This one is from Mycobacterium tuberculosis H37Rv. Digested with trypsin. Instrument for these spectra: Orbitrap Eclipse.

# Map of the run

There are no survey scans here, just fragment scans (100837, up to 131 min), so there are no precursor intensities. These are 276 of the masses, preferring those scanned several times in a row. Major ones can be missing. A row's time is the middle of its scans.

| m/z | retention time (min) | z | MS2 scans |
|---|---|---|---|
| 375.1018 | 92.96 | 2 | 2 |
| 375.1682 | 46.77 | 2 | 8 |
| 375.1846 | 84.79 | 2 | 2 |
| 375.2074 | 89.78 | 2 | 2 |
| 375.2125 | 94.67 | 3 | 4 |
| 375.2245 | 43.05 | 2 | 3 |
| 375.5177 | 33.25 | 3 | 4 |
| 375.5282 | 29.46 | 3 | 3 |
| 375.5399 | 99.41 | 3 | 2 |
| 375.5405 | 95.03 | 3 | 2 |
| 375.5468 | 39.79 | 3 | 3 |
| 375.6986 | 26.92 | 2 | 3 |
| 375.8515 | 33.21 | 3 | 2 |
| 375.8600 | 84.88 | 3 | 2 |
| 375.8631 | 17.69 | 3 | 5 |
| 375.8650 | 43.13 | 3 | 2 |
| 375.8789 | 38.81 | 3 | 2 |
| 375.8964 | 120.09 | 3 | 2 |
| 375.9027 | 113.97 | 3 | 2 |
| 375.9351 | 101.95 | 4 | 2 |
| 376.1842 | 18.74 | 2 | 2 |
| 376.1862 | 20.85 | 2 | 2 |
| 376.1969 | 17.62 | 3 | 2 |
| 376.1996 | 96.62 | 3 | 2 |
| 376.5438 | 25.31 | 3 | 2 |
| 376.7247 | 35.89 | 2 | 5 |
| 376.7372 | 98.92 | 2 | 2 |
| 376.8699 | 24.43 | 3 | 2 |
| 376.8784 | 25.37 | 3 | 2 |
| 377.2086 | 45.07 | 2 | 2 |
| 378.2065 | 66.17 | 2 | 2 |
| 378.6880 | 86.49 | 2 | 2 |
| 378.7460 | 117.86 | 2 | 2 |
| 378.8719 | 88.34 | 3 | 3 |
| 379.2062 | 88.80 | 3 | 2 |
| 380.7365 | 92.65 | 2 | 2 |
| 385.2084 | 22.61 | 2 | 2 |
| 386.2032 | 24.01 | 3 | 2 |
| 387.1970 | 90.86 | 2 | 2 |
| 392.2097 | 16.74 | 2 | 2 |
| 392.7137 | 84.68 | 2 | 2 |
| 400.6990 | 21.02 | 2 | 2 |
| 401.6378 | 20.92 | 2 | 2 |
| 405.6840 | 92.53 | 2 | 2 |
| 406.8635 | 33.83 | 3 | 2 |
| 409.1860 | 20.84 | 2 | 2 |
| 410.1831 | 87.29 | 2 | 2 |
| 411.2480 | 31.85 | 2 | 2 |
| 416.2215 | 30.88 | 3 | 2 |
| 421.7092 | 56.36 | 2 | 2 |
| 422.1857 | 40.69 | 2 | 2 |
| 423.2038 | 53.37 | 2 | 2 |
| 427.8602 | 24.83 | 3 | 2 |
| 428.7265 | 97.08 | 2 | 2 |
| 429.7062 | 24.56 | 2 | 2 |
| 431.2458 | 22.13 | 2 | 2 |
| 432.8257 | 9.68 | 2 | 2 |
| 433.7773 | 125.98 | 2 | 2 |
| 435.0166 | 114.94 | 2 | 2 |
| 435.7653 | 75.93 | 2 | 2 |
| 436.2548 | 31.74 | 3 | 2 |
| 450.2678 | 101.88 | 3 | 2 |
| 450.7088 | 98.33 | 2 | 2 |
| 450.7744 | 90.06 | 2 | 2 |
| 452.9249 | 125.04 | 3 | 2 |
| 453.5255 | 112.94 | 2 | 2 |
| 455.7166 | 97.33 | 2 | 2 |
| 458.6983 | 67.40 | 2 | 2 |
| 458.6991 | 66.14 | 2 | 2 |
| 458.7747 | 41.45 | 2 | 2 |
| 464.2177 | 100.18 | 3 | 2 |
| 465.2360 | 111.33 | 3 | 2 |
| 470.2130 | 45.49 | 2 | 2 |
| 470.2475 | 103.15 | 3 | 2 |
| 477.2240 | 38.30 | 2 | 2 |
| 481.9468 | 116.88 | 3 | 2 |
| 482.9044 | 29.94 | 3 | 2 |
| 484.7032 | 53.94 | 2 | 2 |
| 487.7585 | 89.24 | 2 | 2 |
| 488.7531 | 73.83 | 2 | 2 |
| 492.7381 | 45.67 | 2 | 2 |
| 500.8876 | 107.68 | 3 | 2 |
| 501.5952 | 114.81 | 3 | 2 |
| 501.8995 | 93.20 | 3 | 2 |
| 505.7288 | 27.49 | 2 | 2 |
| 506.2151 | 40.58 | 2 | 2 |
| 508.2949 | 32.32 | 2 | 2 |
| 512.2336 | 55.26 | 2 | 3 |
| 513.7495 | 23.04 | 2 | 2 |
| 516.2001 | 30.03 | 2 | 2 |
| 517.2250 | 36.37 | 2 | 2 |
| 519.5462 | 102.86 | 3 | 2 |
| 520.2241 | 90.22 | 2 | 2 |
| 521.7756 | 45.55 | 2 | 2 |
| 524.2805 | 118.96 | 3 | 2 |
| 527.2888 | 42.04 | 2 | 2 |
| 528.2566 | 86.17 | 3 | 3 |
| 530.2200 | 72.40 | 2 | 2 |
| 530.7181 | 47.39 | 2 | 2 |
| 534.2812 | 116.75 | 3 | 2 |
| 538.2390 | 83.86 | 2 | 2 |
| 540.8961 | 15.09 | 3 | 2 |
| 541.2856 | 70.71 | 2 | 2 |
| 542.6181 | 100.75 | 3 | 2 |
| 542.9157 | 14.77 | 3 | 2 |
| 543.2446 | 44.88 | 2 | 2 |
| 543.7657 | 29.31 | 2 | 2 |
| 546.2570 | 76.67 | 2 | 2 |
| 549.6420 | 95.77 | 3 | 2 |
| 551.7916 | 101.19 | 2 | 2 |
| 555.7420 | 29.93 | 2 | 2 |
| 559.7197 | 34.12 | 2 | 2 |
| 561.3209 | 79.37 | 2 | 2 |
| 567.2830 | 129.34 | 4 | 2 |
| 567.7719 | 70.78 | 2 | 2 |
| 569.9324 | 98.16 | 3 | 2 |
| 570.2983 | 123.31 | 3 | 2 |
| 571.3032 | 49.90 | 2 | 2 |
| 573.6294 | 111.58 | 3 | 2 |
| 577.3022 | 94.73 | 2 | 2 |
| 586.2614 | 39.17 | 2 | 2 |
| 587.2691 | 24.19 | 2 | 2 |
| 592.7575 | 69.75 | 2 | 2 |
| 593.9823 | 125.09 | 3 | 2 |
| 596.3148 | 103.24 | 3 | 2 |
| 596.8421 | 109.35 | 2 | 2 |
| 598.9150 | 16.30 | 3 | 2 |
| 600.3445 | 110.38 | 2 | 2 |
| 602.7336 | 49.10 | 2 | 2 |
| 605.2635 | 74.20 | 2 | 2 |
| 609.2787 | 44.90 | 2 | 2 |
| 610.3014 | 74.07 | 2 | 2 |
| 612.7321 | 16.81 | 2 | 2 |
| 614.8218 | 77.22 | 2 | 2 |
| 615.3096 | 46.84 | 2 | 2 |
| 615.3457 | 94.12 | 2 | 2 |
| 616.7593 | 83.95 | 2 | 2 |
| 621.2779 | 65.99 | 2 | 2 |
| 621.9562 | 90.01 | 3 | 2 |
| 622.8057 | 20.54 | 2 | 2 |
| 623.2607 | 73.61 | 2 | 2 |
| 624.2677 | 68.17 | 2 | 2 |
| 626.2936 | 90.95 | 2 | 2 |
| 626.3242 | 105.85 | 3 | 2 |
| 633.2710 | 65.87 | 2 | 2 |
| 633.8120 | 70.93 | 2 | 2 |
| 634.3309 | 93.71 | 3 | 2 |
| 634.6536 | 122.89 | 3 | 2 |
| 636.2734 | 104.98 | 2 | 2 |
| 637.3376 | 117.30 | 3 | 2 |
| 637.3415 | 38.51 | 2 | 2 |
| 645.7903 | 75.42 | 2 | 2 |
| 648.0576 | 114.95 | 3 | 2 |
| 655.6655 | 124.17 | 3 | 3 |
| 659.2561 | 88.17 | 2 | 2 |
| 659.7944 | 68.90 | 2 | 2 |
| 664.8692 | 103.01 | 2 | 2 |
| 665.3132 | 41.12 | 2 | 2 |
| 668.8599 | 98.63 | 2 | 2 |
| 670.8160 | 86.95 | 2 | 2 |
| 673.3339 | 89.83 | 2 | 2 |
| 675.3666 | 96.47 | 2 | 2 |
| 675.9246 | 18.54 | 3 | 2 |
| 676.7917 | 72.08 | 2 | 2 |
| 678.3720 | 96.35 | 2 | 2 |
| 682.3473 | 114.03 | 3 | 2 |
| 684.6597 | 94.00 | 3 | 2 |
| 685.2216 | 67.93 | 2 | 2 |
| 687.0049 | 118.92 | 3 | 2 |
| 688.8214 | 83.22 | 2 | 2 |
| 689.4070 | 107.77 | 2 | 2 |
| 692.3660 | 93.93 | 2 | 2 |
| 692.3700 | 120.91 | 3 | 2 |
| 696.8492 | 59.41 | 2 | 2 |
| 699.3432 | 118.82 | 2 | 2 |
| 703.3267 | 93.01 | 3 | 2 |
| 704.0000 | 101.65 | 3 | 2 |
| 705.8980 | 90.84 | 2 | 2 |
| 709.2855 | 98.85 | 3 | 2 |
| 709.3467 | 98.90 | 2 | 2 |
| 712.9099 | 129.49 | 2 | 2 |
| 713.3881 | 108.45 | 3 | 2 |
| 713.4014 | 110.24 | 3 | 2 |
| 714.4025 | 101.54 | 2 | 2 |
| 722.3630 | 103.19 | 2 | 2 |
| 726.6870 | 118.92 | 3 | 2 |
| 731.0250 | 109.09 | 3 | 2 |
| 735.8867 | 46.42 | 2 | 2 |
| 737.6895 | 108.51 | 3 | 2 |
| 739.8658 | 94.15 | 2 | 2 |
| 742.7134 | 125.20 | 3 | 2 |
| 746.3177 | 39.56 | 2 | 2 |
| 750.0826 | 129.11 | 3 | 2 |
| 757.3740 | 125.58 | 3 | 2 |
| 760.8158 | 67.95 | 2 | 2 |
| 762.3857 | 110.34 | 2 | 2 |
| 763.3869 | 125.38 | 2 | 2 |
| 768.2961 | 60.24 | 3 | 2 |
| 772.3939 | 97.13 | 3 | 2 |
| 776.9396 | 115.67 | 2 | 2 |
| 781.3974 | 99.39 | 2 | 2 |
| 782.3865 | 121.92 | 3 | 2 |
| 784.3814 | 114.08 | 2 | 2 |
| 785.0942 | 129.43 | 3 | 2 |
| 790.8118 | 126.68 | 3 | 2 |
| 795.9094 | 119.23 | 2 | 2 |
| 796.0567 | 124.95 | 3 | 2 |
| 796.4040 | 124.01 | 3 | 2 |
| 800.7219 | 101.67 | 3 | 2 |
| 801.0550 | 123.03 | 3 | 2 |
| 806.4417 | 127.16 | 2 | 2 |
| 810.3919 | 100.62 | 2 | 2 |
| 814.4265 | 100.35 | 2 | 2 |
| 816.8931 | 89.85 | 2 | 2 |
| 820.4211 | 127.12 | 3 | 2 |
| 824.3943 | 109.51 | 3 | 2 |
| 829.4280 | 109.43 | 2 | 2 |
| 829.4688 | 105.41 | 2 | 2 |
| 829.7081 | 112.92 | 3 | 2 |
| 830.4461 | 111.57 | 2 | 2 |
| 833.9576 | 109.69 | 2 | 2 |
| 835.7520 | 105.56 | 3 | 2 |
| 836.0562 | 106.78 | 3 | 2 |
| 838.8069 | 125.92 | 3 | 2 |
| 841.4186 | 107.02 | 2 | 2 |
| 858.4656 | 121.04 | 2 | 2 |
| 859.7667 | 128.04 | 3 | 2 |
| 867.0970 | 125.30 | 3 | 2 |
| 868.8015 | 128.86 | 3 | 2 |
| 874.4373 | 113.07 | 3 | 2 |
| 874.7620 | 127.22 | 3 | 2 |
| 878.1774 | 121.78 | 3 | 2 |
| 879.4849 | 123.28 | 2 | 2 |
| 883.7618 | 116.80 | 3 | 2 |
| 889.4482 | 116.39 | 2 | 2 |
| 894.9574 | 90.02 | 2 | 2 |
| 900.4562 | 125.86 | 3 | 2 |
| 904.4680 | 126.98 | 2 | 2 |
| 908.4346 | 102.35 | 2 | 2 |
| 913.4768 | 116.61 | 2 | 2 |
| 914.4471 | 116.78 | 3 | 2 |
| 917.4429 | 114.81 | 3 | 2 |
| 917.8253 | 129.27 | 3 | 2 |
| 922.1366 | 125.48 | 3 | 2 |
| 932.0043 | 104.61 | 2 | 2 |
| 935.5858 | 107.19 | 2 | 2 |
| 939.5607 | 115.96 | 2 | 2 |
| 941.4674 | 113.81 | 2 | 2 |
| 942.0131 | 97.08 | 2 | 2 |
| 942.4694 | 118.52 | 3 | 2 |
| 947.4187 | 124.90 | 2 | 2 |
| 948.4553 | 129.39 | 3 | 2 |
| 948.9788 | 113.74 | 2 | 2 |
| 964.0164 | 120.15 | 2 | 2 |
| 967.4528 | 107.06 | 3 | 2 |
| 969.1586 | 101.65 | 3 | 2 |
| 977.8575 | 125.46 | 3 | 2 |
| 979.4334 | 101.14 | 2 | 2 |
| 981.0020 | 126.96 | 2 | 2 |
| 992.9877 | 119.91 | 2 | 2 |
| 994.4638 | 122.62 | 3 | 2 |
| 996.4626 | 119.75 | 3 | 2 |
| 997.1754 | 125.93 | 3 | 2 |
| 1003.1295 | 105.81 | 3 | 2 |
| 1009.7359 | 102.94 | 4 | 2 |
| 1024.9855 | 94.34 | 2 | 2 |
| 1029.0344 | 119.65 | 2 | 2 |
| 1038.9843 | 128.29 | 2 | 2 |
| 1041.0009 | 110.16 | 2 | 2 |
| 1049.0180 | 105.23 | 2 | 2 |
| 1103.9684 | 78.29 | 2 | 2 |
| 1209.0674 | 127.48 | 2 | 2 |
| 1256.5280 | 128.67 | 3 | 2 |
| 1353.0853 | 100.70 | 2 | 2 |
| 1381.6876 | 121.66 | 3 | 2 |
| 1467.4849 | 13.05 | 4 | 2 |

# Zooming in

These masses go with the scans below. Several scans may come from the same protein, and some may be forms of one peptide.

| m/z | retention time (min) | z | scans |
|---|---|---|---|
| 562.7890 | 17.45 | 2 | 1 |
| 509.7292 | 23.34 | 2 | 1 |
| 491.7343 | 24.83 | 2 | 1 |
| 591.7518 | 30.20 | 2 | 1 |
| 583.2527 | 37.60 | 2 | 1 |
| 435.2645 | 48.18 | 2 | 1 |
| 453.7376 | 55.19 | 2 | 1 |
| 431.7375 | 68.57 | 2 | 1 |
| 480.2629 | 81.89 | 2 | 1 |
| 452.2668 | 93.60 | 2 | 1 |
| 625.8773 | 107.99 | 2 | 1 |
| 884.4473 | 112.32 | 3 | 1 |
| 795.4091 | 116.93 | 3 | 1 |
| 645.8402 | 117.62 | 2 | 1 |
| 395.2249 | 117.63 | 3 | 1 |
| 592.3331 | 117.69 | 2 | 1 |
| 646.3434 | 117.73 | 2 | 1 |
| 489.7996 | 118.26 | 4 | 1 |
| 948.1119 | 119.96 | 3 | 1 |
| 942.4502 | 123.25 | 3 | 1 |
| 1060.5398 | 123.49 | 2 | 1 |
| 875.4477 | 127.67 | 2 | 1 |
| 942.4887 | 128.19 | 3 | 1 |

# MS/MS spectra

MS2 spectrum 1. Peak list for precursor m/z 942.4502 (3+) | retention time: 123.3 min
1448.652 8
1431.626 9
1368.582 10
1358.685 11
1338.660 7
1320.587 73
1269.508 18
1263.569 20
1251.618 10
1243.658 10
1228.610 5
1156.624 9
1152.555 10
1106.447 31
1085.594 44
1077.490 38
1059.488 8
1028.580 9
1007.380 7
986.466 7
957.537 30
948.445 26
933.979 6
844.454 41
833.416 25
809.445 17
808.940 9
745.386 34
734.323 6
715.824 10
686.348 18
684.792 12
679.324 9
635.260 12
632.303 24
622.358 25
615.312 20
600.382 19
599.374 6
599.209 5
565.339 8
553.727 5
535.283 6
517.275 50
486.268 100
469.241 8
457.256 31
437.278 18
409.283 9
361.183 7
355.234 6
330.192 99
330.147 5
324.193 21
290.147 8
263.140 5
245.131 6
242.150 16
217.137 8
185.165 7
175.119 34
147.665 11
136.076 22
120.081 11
Ions assigned: y(1) 175.12; y(2) 290.15; y(3) 361.18; y(5) 517.28; y(6) 632.30; y(7) 745.39; y(8) 844.45; y(9) 957.54; y(10) 1028.58; y(11) 1085.59; y(12) 1156.62; y(13) 1243.66; y(14) 1358.69; b(2) 245.13; b(9) 1007.38; b(10) 1106.45; b(11) 1269.51; b(12) 1368.58; a(2) 217.14; internal GAL 242.15; imm Y 136.08
Shortlist:
1. IMADAGC[Carbamidomethyl]QC[Carbamidomethyl]VYVVDSAGALVLDGVADR [near certain]

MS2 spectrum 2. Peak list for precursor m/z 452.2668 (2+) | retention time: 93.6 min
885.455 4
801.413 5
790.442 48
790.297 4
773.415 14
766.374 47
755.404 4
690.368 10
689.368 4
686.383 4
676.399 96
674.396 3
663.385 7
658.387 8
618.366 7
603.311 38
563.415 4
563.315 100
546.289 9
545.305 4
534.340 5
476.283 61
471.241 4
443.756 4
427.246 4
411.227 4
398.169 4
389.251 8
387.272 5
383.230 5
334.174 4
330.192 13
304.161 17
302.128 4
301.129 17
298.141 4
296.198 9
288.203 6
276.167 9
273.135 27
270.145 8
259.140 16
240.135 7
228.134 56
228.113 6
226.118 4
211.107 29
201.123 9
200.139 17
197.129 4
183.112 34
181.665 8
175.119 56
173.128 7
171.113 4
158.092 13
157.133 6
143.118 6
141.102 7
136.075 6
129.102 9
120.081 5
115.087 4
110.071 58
Ions assigned: y(1) 175.12; y(2) 276.17; y(3) 389.25; y(4) 476.28; y(5) 563.32; y(6) 676.40; y(7) 790.44; b(2) 228.13; y(1)-NH3 158.09; y(2)-NH3 259.14; y(5)-H2O 545.31; y(5)-NH3 546.29; y(6)-H2O 658.39; y(6)-NH3(2+) 330.19; y(7)-NH3 773.42; b(2)-NH3 211.11; b(4)-NH3 411.23; a(2) 200.14; prec-NH3(2+) 443.76; internal LS-CO 173.13; internal LS-H2O 183.11; internal LS 201.12
Shortlist:
1. LNLSSITR [near certain]

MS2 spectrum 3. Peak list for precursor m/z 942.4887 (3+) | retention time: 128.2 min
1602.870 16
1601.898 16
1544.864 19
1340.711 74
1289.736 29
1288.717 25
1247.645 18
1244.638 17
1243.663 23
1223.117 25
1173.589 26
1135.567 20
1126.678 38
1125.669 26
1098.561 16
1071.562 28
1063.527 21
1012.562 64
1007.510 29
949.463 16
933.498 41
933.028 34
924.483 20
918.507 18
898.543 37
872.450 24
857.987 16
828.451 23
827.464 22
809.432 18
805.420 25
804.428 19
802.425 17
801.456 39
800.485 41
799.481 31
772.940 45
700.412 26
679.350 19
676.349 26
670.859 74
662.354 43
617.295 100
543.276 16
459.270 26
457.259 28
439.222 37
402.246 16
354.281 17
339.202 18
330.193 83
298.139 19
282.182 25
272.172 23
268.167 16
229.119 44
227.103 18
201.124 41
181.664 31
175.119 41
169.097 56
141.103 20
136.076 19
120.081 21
Ions assigned: y(1) 175.12; y(7) 827.46; y(10) 1098.56; y(19)(2+) 949.46; y(21)(2+) 1063.53; y(23)(2+) 1173.59; y(24)(2+) 1223.12; b(3) 282.18; b(7) 700.41; y(7)-H2O 809.43; y(13)-H2O(2+) 676.35; imm Y 136.08
Shortlist:
1. LPAVVGYEVAGTVEAVGDGVDPNRVGER [very likely]

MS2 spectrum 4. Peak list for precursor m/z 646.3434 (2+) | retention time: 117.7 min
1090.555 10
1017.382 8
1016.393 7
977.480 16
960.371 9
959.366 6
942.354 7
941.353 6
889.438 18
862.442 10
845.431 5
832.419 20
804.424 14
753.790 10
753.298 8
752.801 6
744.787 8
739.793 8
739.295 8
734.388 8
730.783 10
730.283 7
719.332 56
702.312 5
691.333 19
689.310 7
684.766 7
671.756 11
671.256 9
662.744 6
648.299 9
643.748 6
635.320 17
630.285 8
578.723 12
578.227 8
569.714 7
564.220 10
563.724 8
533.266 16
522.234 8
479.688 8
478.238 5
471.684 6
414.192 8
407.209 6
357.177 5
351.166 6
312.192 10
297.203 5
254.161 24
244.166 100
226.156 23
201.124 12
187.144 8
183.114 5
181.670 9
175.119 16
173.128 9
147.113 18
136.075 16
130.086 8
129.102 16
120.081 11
Ions assigned: y(1) 175.12; y(3) 407.21; y(4) 522.23; y(5) 635.32; y(6) 734.39; y(7) 862.44; y(8) 977.48; y(9) 1090.56; b(2) 201.12; b(2)-H2O 183.11; a(2) 173.13
Shortlist:
1. VTLDQVIDTMR with an M+1 precursor [near certain]

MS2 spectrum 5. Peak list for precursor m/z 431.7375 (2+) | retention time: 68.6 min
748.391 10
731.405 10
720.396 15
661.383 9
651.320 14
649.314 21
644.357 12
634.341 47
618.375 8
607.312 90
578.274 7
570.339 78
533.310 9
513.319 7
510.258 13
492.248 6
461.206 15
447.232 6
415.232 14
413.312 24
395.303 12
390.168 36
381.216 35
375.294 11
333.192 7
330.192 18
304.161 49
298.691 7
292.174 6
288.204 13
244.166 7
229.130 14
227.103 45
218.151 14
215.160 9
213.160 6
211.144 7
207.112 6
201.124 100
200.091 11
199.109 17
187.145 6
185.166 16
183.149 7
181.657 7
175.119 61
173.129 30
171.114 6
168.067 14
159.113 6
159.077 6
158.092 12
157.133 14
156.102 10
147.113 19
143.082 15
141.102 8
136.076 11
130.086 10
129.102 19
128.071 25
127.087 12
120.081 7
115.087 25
Ions assigned: y(1) 147.11; y(2) 218.15; y(3) 381.22; y(4) 510.26; y(5) 607.31; y(5)(2+) 304.16; y(6) 720.40; b(2) 143.08; y(1)-H2O 129.10; y(1)-NH3 130.09; y(2)-NH3 201.12; y(4)-H2O 492.25; a(2) 115.09; internal PEY 390.17; internal PEYA 461.21; imm Y 136.08
Shortlist:
1. AALPEYAK [near certain]

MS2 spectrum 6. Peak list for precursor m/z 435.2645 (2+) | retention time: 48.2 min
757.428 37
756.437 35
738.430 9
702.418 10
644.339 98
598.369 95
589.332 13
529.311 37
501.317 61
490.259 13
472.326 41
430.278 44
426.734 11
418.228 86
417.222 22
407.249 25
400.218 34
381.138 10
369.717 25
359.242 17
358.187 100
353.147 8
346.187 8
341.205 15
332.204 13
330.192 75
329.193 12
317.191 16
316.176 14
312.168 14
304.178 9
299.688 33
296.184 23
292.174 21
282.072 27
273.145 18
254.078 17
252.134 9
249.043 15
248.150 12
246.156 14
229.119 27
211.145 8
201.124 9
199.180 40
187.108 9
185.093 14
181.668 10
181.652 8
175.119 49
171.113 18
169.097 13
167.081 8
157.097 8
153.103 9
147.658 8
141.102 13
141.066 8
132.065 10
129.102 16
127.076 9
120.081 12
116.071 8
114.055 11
Ions assigned: y(1) 175.12; y(2) 246.16; y(3) 317.19; y(4) 430.28; y(5) 501.32; y(6) 598.37; y(6)(2+) 299.69; y(8) 756.44; b(2) 171.11; y(7)-H2O(2+) 341.21; y(8)-H2O 738.43; y(8)-H2O(2+) 369.72; b(2)-H2O 153.10
Shortlist:
1. IGTPALAAR [near certain]

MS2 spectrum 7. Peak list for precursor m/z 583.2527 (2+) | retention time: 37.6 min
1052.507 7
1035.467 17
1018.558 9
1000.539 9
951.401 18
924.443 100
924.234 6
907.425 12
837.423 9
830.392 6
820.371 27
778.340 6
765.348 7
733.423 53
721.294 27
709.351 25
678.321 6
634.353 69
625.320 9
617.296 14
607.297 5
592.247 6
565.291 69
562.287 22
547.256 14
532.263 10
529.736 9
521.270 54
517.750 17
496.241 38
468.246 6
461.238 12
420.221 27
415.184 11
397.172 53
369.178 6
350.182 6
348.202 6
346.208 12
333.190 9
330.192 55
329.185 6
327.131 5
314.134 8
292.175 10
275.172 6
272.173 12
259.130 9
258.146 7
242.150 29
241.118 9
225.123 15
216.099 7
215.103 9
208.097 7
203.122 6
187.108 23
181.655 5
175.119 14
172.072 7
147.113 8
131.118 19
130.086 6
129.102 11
Ions assigned: y(1) 175.12; y(4) 592.25; y(5) 721.29; y(6) 820.37; y(7) 951.40; b(2) 215.10; a(2) 187.11
Shortlist:
1. DVMVEC[Carbamidomethyl]EQR [very likely]

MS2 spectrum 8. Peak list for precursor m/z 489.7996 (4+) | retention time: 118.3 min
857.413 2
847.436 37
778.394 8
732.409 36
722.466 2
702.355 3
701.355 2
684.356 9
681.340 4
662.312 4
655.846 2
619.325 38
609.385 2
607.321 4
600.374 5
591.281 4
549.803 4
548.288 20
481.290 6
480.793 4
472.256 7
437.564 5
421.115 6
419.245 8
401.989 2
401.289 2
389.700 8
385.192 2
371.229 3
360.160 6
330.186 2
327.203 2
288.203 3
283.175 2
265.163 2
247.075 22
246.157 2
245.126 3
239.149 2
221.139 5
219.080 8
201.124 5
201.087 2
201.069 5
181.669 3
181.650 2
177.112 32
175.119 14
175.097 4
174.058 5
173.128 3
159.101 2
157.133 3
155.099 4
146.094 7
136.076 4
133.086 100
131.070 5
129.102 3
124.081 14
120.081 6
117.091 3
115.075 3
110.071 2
Ions assigned: -
Shortlist: unknown
Part of the spectrum fits: MDLAEMLR, charge 2, m/z 489.74; its peaks: y(1) 175.12; b(2) 247.08; y(2) 288.20; b(3) 360.16; y(3) 419.25; y(4) 548.29; y(5) 619.33; y(6) 732.41; y(7) 847.44

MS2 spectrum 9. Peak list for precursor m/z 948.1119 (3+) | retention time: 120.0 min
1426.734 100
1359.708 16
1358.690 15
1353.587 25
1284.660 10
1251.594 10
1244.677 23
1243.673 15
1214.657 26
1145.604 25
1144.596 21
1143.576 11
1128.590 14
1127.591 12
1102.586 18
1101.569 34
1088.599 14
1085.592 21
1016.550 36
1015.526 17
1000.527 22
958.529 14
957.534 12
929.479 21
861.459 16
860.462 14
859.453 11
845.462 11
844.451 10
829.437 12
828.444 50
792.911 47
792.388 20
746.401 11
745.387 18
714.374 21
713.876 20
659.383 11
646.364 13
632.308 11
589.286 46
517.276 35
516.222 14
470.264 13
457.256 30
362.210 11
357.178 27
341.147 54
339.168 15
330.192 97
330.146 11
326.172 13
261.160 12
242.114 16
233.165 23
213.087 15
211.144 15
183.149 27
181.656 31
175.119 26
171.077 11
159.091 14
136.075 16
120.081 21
Ions assigned: y(1) 175.12; y(5) 517.28; y(6) 632.31; y(7) 745.39; y(8) 844.45; y(9) 957.53; y(11) 1085.59; y(13) 1243.67; y(14) 1358.69; y(17)(2+) 860.46; y(9)-H2O(2+) 470.26; imm Y 136.08; y(9) isotope 958.53; y(13) isotope 1244.68
Shortlist:
1. IM[Oxidation]ADAGC[Carbamidomethyl]QC[Carbamidomethyl]VYVVDSAGALVLDGVADR with an M+1 precursor [very likely]

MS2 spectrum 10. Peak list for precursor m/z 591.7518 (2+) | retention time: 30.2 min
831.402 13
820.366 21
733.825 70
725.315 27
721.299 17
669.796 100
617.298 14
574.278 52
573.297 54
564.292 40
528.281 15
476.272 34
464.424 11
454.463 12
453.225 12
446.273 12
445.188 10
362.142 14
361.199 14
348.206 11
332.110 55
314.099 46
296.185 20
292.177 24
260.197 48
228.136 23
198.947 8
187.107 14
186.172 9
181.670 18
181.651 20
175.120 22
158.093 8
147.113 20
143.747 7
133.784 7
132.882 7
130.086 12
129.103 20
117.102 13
Ions assigned: y(1) 175.12; y(5) 721.30; y(6) 820.37; b(3) 362.14; y(1)-NH3 158.09; a(2) 187.11
Shortlist:
1. DVM[Oxidation]VEC[Carbamidomethyl]EQR with an M+1 precursor [toss-up]

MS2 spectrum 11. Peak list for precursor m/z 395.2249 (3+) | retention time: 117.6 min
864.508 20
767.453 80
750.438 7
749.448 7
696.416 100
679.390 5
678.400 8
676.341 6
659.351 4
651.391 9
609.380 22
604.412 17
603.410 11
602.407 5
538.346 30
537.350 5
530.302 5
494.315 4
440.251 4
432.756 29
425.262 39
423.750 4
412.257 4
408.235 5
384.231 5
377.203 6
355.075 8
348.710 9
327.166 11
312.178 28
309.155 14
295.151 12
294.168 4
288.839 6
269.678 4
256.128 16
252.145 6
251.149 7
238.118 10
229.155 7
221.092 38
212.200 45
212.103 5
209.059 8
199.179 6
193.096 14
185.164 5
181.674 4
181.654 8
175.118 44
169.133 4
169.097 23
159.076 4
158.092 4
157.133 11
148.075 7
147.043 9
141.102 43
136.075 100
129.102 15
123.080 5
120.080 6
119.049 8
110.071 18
Ions assigned: y(1) 175.12; y(2) 312.18; y(3) 425.26; y(4) 538.35; y(4)(2+) 269.68; y(5) 609.38; y(6) 696.42; y(6)(2+) 348.71; y(7) 767.45; y(7)(2+) 384.23; y(8) 864.51; y(8)(2+) 432.76; y(8)(3+) 288.84; b(2) 221.09; y(1)-NH3 158.09; y(2)-H2O 294.17; y(2)-NH3 295.15; y(3)-NH3 408.24; y(6)-H2O 678.40; y(6)-NH3 679.39; y(7)-H2O 749.45; y(8)-H2O(2+) 423.75; a(2) 193.10; internal PA-CO 141.10; internal AS 159.08; internal PA 169.10; internal PAS-H2O 238.12; internal LH 251.15; internal PAS 256.13; internal PASA 327.17; internal PASAL 440.25; imm H 110.07; imm Y 136.08
Shortlist:
1. YGVPASALLHR [near certain]

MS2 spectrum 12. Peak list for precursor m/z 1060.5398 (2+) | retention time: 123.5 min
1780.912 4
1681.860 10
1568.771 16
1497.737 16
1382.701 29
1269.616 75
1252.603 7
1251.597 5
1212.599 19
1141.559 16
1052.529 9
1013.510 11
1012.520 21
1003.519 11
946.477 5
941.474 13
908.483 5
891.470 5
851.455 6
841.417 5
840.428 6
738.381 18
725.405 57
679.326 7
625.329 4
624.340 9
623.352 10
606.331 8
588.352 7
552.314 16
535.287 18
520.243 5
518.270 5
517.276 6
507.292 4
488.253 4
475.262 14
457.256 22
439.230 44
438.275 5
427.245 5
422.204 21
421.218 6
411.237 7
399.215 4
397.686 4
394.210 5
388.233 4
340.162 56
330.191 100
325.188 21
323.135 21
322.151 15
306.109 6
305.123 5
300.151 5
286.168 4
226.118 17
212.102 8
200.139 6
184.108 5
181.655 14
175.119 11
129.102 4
Ions assigned: y(1) 175.12; y(4) 388.23; y(5) 475.26; y(6) 588.35; y(7) 725.41; y(8) 840.43; y(9) 941.47; y(10) 1012.52; y(11) 1141.56; y(12) 1212.60; y(13) 1269.62; y(14) 1382.70; y(15) 1497.74; y(16) 1568.77; y(17) 1681.86; y(17)(2+) 841.42; y(18) 1780.91; y(20)(2+) 1003.52; b(2) 212.10; b(3) 340.16; b(4) 439.23; b(5) 552.31; b(6) 623.35; b(7) 738.38; b(8) 851.46; b(9) 908.48; y(5)-H2O 457.26; y(13)-H2O 1251.60; y(13)-NH3 1252.60; y(19)-NH3(2+) 946.48; b(3)-H2O 322.15; b(3)-NH3 323.14; b(4)-H2O 421.22; b(4)-NH3 422.20; b(5)-NH3 535.29; b(6)-NH3 606.33; b(9)-NH3 891.47; a(2) 184.11; a(4) 411.24; internal PQ 226.12; internal PQV 325.19
Shortlist:
1. NPQVLADIGAEATDHLSAAAR [near certain]

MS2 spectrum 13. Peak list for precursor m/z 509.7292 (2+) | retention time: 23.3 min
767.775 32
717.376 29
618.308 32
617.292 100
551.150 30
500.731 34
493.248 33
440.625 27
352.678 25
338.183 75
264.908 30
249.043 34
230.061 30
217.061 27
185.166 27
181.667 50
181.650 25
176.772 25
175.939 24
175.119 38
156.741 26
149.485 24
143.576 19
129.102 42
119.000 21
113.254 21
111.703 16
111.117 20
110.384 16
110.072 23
Ions assigned: -
Shortlist: unknown

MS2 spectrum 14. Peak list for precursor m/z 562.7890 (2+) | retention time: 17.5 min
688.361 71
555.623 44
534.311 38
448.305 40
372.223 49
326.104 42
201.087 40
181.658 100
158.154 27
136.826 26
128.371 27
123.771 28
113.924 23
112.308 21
Ions assigned: y(3) 372.22; y(7) 688.36; b(2) 201.09
Shortlist:
1. AEVHGTASPQK [likely]

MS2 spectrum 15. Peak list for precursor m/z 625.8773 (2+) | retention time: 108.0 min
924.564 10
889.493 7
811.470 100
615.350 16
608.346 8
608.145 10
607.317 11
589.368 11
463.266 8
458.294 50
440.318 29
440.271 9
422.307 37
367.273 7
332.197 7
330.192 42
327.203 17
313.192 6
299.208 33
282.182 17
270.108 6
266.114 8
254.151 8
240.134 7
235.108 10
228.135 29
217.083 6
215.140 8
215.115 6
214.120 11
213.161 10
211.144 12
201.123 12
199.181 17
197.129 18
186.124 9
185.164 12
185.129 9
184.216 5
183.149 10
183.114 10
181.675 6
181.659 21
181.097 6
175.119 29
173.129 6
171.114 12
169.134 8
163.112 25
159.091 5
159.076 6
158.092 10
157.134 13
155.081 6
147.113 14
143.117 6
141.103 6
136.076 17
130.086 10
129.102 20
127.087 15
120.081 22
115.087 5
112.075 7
Ions assigned: y(1) 175.12; y(5) 615.35; y(7) 811.47; y(8) 924.56; b(2) 171.11; b(3) 228.14; b(4) 327.20; y(1)-NH3 158.09; a(2) 143.12; a(4) 299.21; internal GGV 214.12
Shortlist:
1. IGGVIPVPLTER [near certain]

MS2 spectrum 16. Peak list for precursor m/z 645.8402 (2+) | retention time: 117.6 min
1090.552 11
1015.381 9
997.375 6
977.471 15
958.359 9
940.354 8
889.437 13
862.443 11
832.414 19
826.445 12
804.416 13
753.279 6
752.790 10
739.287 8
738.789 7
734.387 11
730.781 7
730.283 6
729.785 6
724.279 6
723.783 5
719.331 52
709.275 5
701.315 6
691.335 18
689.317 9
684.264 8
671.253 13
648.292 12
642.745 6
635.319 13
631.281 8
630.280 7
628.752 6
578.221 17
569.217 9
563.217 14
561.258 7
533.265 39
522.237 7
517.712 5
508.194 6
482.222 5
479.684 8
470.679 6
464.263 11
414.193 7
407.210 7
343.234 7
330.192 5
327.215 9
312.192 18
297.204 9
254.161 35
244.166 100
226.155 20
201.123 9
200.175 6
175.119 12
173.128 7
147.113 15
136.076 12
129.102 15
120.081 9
Ions assigned: y(1) 175.12; y(3) 407.21; y(4) 522.24; y(5) 635.32; y(6) 734.39; y(7) 862.44; y(8) 977.47; y(9) 1090.55; b(2) 201.12; a(2) 173.13
Shortlist:
1. VTLDQVIDTMR [very likely]

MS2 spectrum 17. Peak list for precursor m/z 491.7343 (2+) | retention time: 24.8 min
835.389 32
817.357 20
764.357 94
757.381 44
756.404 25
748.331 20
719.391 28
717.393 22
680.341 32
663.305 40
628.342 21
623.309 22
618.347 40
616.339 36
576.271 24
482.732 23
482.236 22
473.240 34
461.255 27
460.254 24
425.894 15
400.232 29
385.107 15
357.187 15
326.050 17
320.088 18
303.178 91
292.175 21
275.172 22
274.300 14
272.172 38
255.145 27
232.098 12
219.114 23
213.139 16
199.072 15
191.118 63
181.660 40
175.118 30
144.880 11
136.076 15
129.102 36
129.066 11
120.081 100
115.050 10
Ions assigned: y(1) 175.12; y(2) 303.18; y(5) 576.27; y(6) 663.31; y(7) 764.36; y(8) 835.39; b(2) 219.11; a(2) 191.12; prec-H2O(2+) 482.73; imm F 120.08
Shortlist:
1. FATSSADQR [very likely]

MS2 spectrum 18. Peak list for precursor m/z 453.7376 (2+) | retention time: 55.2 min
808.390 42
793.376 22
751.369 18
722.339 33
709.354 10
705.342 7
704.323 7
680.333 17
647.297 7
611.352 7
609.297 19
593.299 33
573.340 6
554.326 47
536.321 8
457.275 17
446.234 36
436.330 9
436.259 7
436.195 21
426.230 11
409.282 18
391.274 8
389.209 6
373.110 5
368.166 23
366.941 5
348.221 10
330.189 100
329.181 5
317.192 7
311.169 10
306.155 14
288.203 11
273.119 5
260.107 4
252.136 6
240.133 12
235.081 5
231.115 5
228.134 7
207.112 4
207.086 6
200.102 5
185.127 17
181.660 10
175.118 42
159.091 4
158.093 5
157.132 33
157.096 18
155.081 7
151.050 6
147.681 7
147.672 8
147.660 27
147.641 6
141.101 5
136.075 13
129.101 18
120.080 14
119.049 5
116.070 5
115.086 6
Ions assigned: y(1) 175.12; y(3) 389.21; y(4) 446.23; y(5) 593.30; y(6) 722.34; y(7) 793.38; b(2) 185.13; y(1)-NH3 158.09; y(2)-NH3 273.12; y(6)-H2O 704.32; a(2) 157.13; imm F 120.08
Shortlist:
1. LAEFGVDR [near certain]
Another precursor seems to contribute: VGAAYEAAR, charge 2, m/z 454.24; its peaks: b(2) 157.10; b(3) 228.13; y(3) 317.19; y(5) 609.30; y(6) 680.33; y(7) 751.37; y(8) 808.39

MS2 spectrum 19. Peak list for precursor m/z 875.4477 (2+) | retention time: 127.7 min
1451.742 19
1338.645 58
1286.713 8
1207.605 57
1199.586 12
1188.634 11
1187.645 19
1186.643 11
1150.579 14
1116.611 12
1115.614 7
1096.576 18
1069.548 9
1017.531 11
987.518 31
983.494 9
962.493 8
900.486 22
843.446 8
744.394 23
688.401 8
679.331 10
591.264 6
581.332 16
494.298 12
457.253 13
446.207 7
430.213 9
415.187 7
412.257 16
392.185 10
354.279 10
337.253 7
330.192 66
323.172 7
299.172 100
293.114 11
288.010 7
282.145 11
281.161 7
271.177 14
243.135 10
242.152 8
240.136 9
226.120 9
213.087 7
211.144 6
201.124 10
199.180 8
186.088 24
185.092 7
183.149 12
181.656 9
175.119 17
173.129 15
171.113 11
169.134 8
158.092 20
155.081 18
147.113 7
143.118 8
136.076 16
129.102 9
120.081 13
Ions assigned: y(1) 147.11; y(4) 494.30; y(5) 581.33; y(6) 744.39; y(8) 900.49; y(9) 987.52; y(10) 1150.58; y(11) 1207.61; y(12) 1338.65; b(2) 186.09; b(3) 299.17; b(4) 412.26; y(1)-H2O 129.10; b(3)-H2O 281.16; b(3)-NH3 282.15; a(2) 158.09; a(3) 271.18; imm F 120.08; imm Y 136.08
Shortlist:
1. NALIMGYSGVYSSFLK [near certain]

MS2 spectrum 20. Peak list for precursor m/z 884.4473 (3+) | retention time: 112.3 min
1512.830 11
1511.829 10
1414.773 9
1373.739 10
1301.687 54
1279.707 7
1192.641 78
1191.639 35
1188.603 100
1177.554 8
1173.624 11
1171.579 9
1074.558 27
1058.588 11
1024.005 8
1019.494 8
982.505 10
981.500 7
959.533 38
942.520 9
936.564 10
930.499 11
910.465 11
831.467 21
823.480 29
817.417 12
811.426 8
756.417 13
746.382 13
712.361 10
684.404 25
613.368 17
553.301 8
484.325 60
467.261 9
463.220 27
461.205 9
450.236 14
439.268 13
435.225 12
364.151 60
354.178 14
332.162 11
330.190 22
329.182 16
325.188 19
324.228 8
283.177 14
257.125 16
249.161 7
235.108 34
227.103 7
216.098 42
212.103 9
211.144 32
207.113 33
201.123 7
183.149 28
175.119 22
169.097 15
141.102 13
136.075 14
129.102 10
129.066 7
Ions assigned: y(1) 175.12; y(7) 746.38; y(8) 817.42; y(9) 930.50; y(10) 1058.59; y(11) 1173.62; y(13) 1373.74; y(19)(2+) 1024.01; b(2) 216.10; b(3) 329.18; imm Y 136.08
Shortlist:
1. TNIYLDEEQTASLDKLAAQEGVSR [very likely]
Another precursor seems to contribute: AANPLINDQFAEPLVR, charge 2, m/z 884.47; its peaks: b(3) 257.13; b(4) 354.18; b(5) 467.26; y(4) 484.33; y(5) 613.37; y(6) 684.40; y(8) 959.53; y(9) 1074.56; y(10) 1188.60; y(11) 1301.69; y(12) 1414.77; y(13) 1511.83

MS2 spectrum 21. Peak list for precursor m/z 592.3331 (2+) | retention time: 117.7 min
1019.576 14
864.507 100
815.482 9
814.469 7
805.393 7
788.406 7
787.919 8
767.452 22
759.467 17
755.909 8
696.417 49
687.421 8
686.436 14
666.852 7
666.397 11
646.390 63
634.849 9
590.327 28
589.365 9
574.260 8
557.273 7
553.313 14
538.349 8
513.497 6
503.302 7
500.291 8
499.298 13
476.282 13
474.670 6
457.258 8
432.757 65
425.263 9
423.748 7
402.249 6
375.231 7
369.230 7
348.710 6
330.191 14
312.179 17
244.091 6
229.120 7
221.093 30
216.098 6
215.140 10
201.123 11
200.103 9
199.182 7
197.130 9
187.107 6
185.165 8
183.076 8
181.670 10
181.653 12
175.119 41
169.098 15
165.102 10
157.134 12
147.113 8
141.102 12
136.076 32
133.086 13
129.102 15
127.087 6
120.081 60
Same neutral mass as scan 11, at another charge and at about the same time. The peaks in common include scan 11's y(2), y(3), y(4), y(6), y(6)(2+), y(7), y(8) and y(8)(2+).
Ions assigned: y(1) 175.12; y(2) 312.18; y(3) 425.26; y(4) 538.35; y(6) 696.42; y(6)(2+) 348.71; y(7) 767.45; y(8) 864.51; y(8)(2+) 432.76; b(2) 221.09; y(8)-H2O(2+) 423.75; b(6)-H2O 557.27; internal PA-CO 141.10; internal PA 169.10; internal VP 197.13; imm Y 136.08
Shortlist:
1. YGVPASALLHR [near certain]

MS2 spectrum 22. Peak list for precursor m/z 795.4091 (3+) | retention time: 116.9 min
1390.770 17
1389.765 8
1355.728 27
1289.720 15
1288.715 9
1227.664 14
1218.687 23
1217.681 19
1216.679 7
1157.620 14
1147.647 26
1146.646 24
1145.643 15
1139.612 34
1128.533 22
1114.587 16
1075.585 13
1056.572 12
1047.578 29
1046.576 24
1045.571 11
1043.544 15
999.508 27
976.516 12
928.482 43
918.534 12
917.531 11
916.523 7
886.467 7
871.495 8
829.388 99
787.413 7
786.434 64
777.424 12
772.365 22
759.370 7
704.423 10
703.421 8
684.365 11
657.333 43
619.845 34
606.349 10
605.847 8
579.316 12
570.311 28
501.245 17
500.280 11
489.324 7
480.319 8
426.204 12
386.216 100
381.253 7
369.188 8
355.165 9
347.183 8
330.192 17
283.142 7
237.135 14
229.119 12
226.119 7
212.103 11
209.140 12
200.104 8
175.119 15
Relative to scan 3, this peptide measures about 441.24 Da lighter. Shared peaks include scan 3's y(1). Shifted by that mass: scan 3's y(7) to 386.22 (y(3) here), y(10) to 657.33 (y(6) here).
Ions assigned: y(1) 175.12; y(3) 386.22; y(4) 501.25; y(6) 657.33; y(7) 772.37; y(8) 829.39; y(11) 1128.53; b(4) 381.25; b(5) 480.32; b(11) 1056.57; b(12) 1157.62; y(3)-NH3 369.19; b(12)-H2O 1139.61
Shortlist:
1. LPAVVGYEVAGTVEAVGDGVDPNR [very likely]

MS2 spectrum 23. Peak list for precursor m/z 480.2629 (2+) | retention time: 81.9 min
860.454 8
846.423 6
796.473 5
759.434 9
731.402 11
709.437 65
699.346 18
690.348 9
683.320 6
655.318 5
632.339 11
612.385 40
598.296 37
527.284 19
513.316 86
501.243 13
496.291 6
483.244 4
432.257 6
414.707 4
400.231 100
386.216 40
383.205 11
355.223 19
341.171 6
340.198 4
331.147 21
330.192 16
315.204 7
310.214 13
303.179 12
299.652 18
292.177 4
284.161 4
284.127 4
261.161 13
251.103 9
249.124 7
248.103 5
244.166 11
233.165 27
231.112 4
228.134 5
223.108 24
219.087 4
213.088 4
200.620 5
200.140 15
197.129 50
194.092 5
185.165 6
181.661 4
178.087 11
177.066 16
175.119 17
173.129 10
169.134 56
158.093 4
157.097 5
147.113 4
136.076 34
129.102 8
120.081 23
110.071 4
Ions assigned: y(1) 147.11; y(2) 244.17; y(3) 315.20; y(5) 527.28; y(6) 690.35; y(8) 860.45; b(2) 157.10; a(2) 129.10; imm Y 136.08
Shortlist:
1. VGLYPDAPK [very likely]
Another precursor seems to contribute: YSPVLPAGR, charge 2, m/z 480.27; its peaks: y(1) 175.12; b(2) 251.10; y(3) 303.18; y(4) 400.23; y(5) 513.32; y(6) 612.39; y(7) 709.44; y(8) 796.47

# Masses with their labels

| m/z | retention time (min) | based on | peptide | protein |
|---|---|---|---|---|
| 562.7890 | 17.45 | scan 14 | AEVHGTASPQK (uncertain) | fadB5, if the peptide is right |
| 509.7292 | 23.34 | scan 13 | not assigned | - |
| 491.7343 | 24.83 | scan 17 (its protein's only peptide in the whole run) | FATSSADQR | Uncharacterized protein (P96391) (rests on one peptide) |
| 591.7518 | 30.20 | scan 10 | DVM[Oxidation]VEC[Carbamidomethyl]EQR with an M+1 precursor (only a guess) | sdaA, if the peptide is right |
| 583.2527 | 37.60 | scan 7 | DVMVEC[Carbamidomethyl]EQR | sdaA |
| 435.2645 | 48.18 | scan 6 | IGTPALAAR | sdaA |
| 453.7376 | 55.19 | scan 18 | LAEFGVDR | fadB5 |
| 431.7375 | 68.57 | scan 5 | AALPEYAK | ahpD |
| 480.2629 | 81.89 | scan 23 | VGLYPDAPK | fadB5 |
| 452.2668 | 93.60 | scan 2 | LNLSSITR | ahpD |
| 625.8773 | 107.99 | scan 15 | IGGVIPVPLTER | sdaA |
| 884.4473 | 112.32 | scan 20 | TNIYLDEEQTASLDKLAAQEGVSR | vapB10 |
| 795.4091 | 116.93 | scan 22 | LPAVVGYEVAGTVEAVGDGVDPNR | fadB5 |
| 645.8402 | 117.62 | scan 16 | VTLDQVIDTMR | sdaA |
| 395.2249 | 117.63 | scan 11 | YGVPASALLHR | hsaF |
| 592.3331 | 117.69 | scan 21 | YGVPASALLHR | hsaF |
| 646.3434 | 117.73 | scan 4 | VTLDQVIDTMR with an M+1 precursor | sdaA |
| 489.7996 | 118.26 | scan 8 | not assigned | - |
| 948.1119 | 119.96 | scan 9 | IM[Oxidation]ADAGC[Carbamidomethyl]QC[Carbamidomethyl]VYVVDSAGALVLDGVADR with an M+1 precursor | hsaF |
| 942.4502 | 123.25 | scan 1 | IMADAGC[Carbamidomethyl]QC[Carbamidomethyl]VYVVDSAGALVLDGVADR | hsaF |
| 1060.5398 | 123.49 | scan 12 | NPQVLADIGAEATDHLSAAAR | ahpD |
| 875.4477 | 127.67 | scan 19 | NALIMGYSGVYSSFLK | hsaF |
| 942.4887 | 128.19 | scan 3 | LPAVVGYEVAGTVEAVGDGVDPNRVGER | fadB5 |

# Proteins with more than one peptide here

- Scans 1, 9, 11, 19 and 21: 3 peptides of 4-hydroxy-2-oxohexanoate aldolase (hsaF, P9WMK5). These scans cover residues 155-181, 279-294 and 303-313 of its 346 residues.
- Scans 2, 5 and 12: 3 peptides of Alkyl hydroperoxide reductase AhpD (ahpD, P9WQB5). These scans cover residues 8-15, 19-26 and 48-68 of its 177 residues.
- Scans 3, 18, 22 and 23: 4 peptides of Possible oxidoreductase FadB5 (fadB5, O07721). These scans cover residues 49-85 and 180-187 of its 334 residues. Scan 14 may belong here too.
- Scans 4, 6, 7, 15 and 16: 4 peptides of Serine hydroxymethyltransferase (sdaA, A0A655HRF4). These scans cover residues 368-376, 526-537, 642-650 and 849-859 of its 888 residues. Scan 10 may belong here too.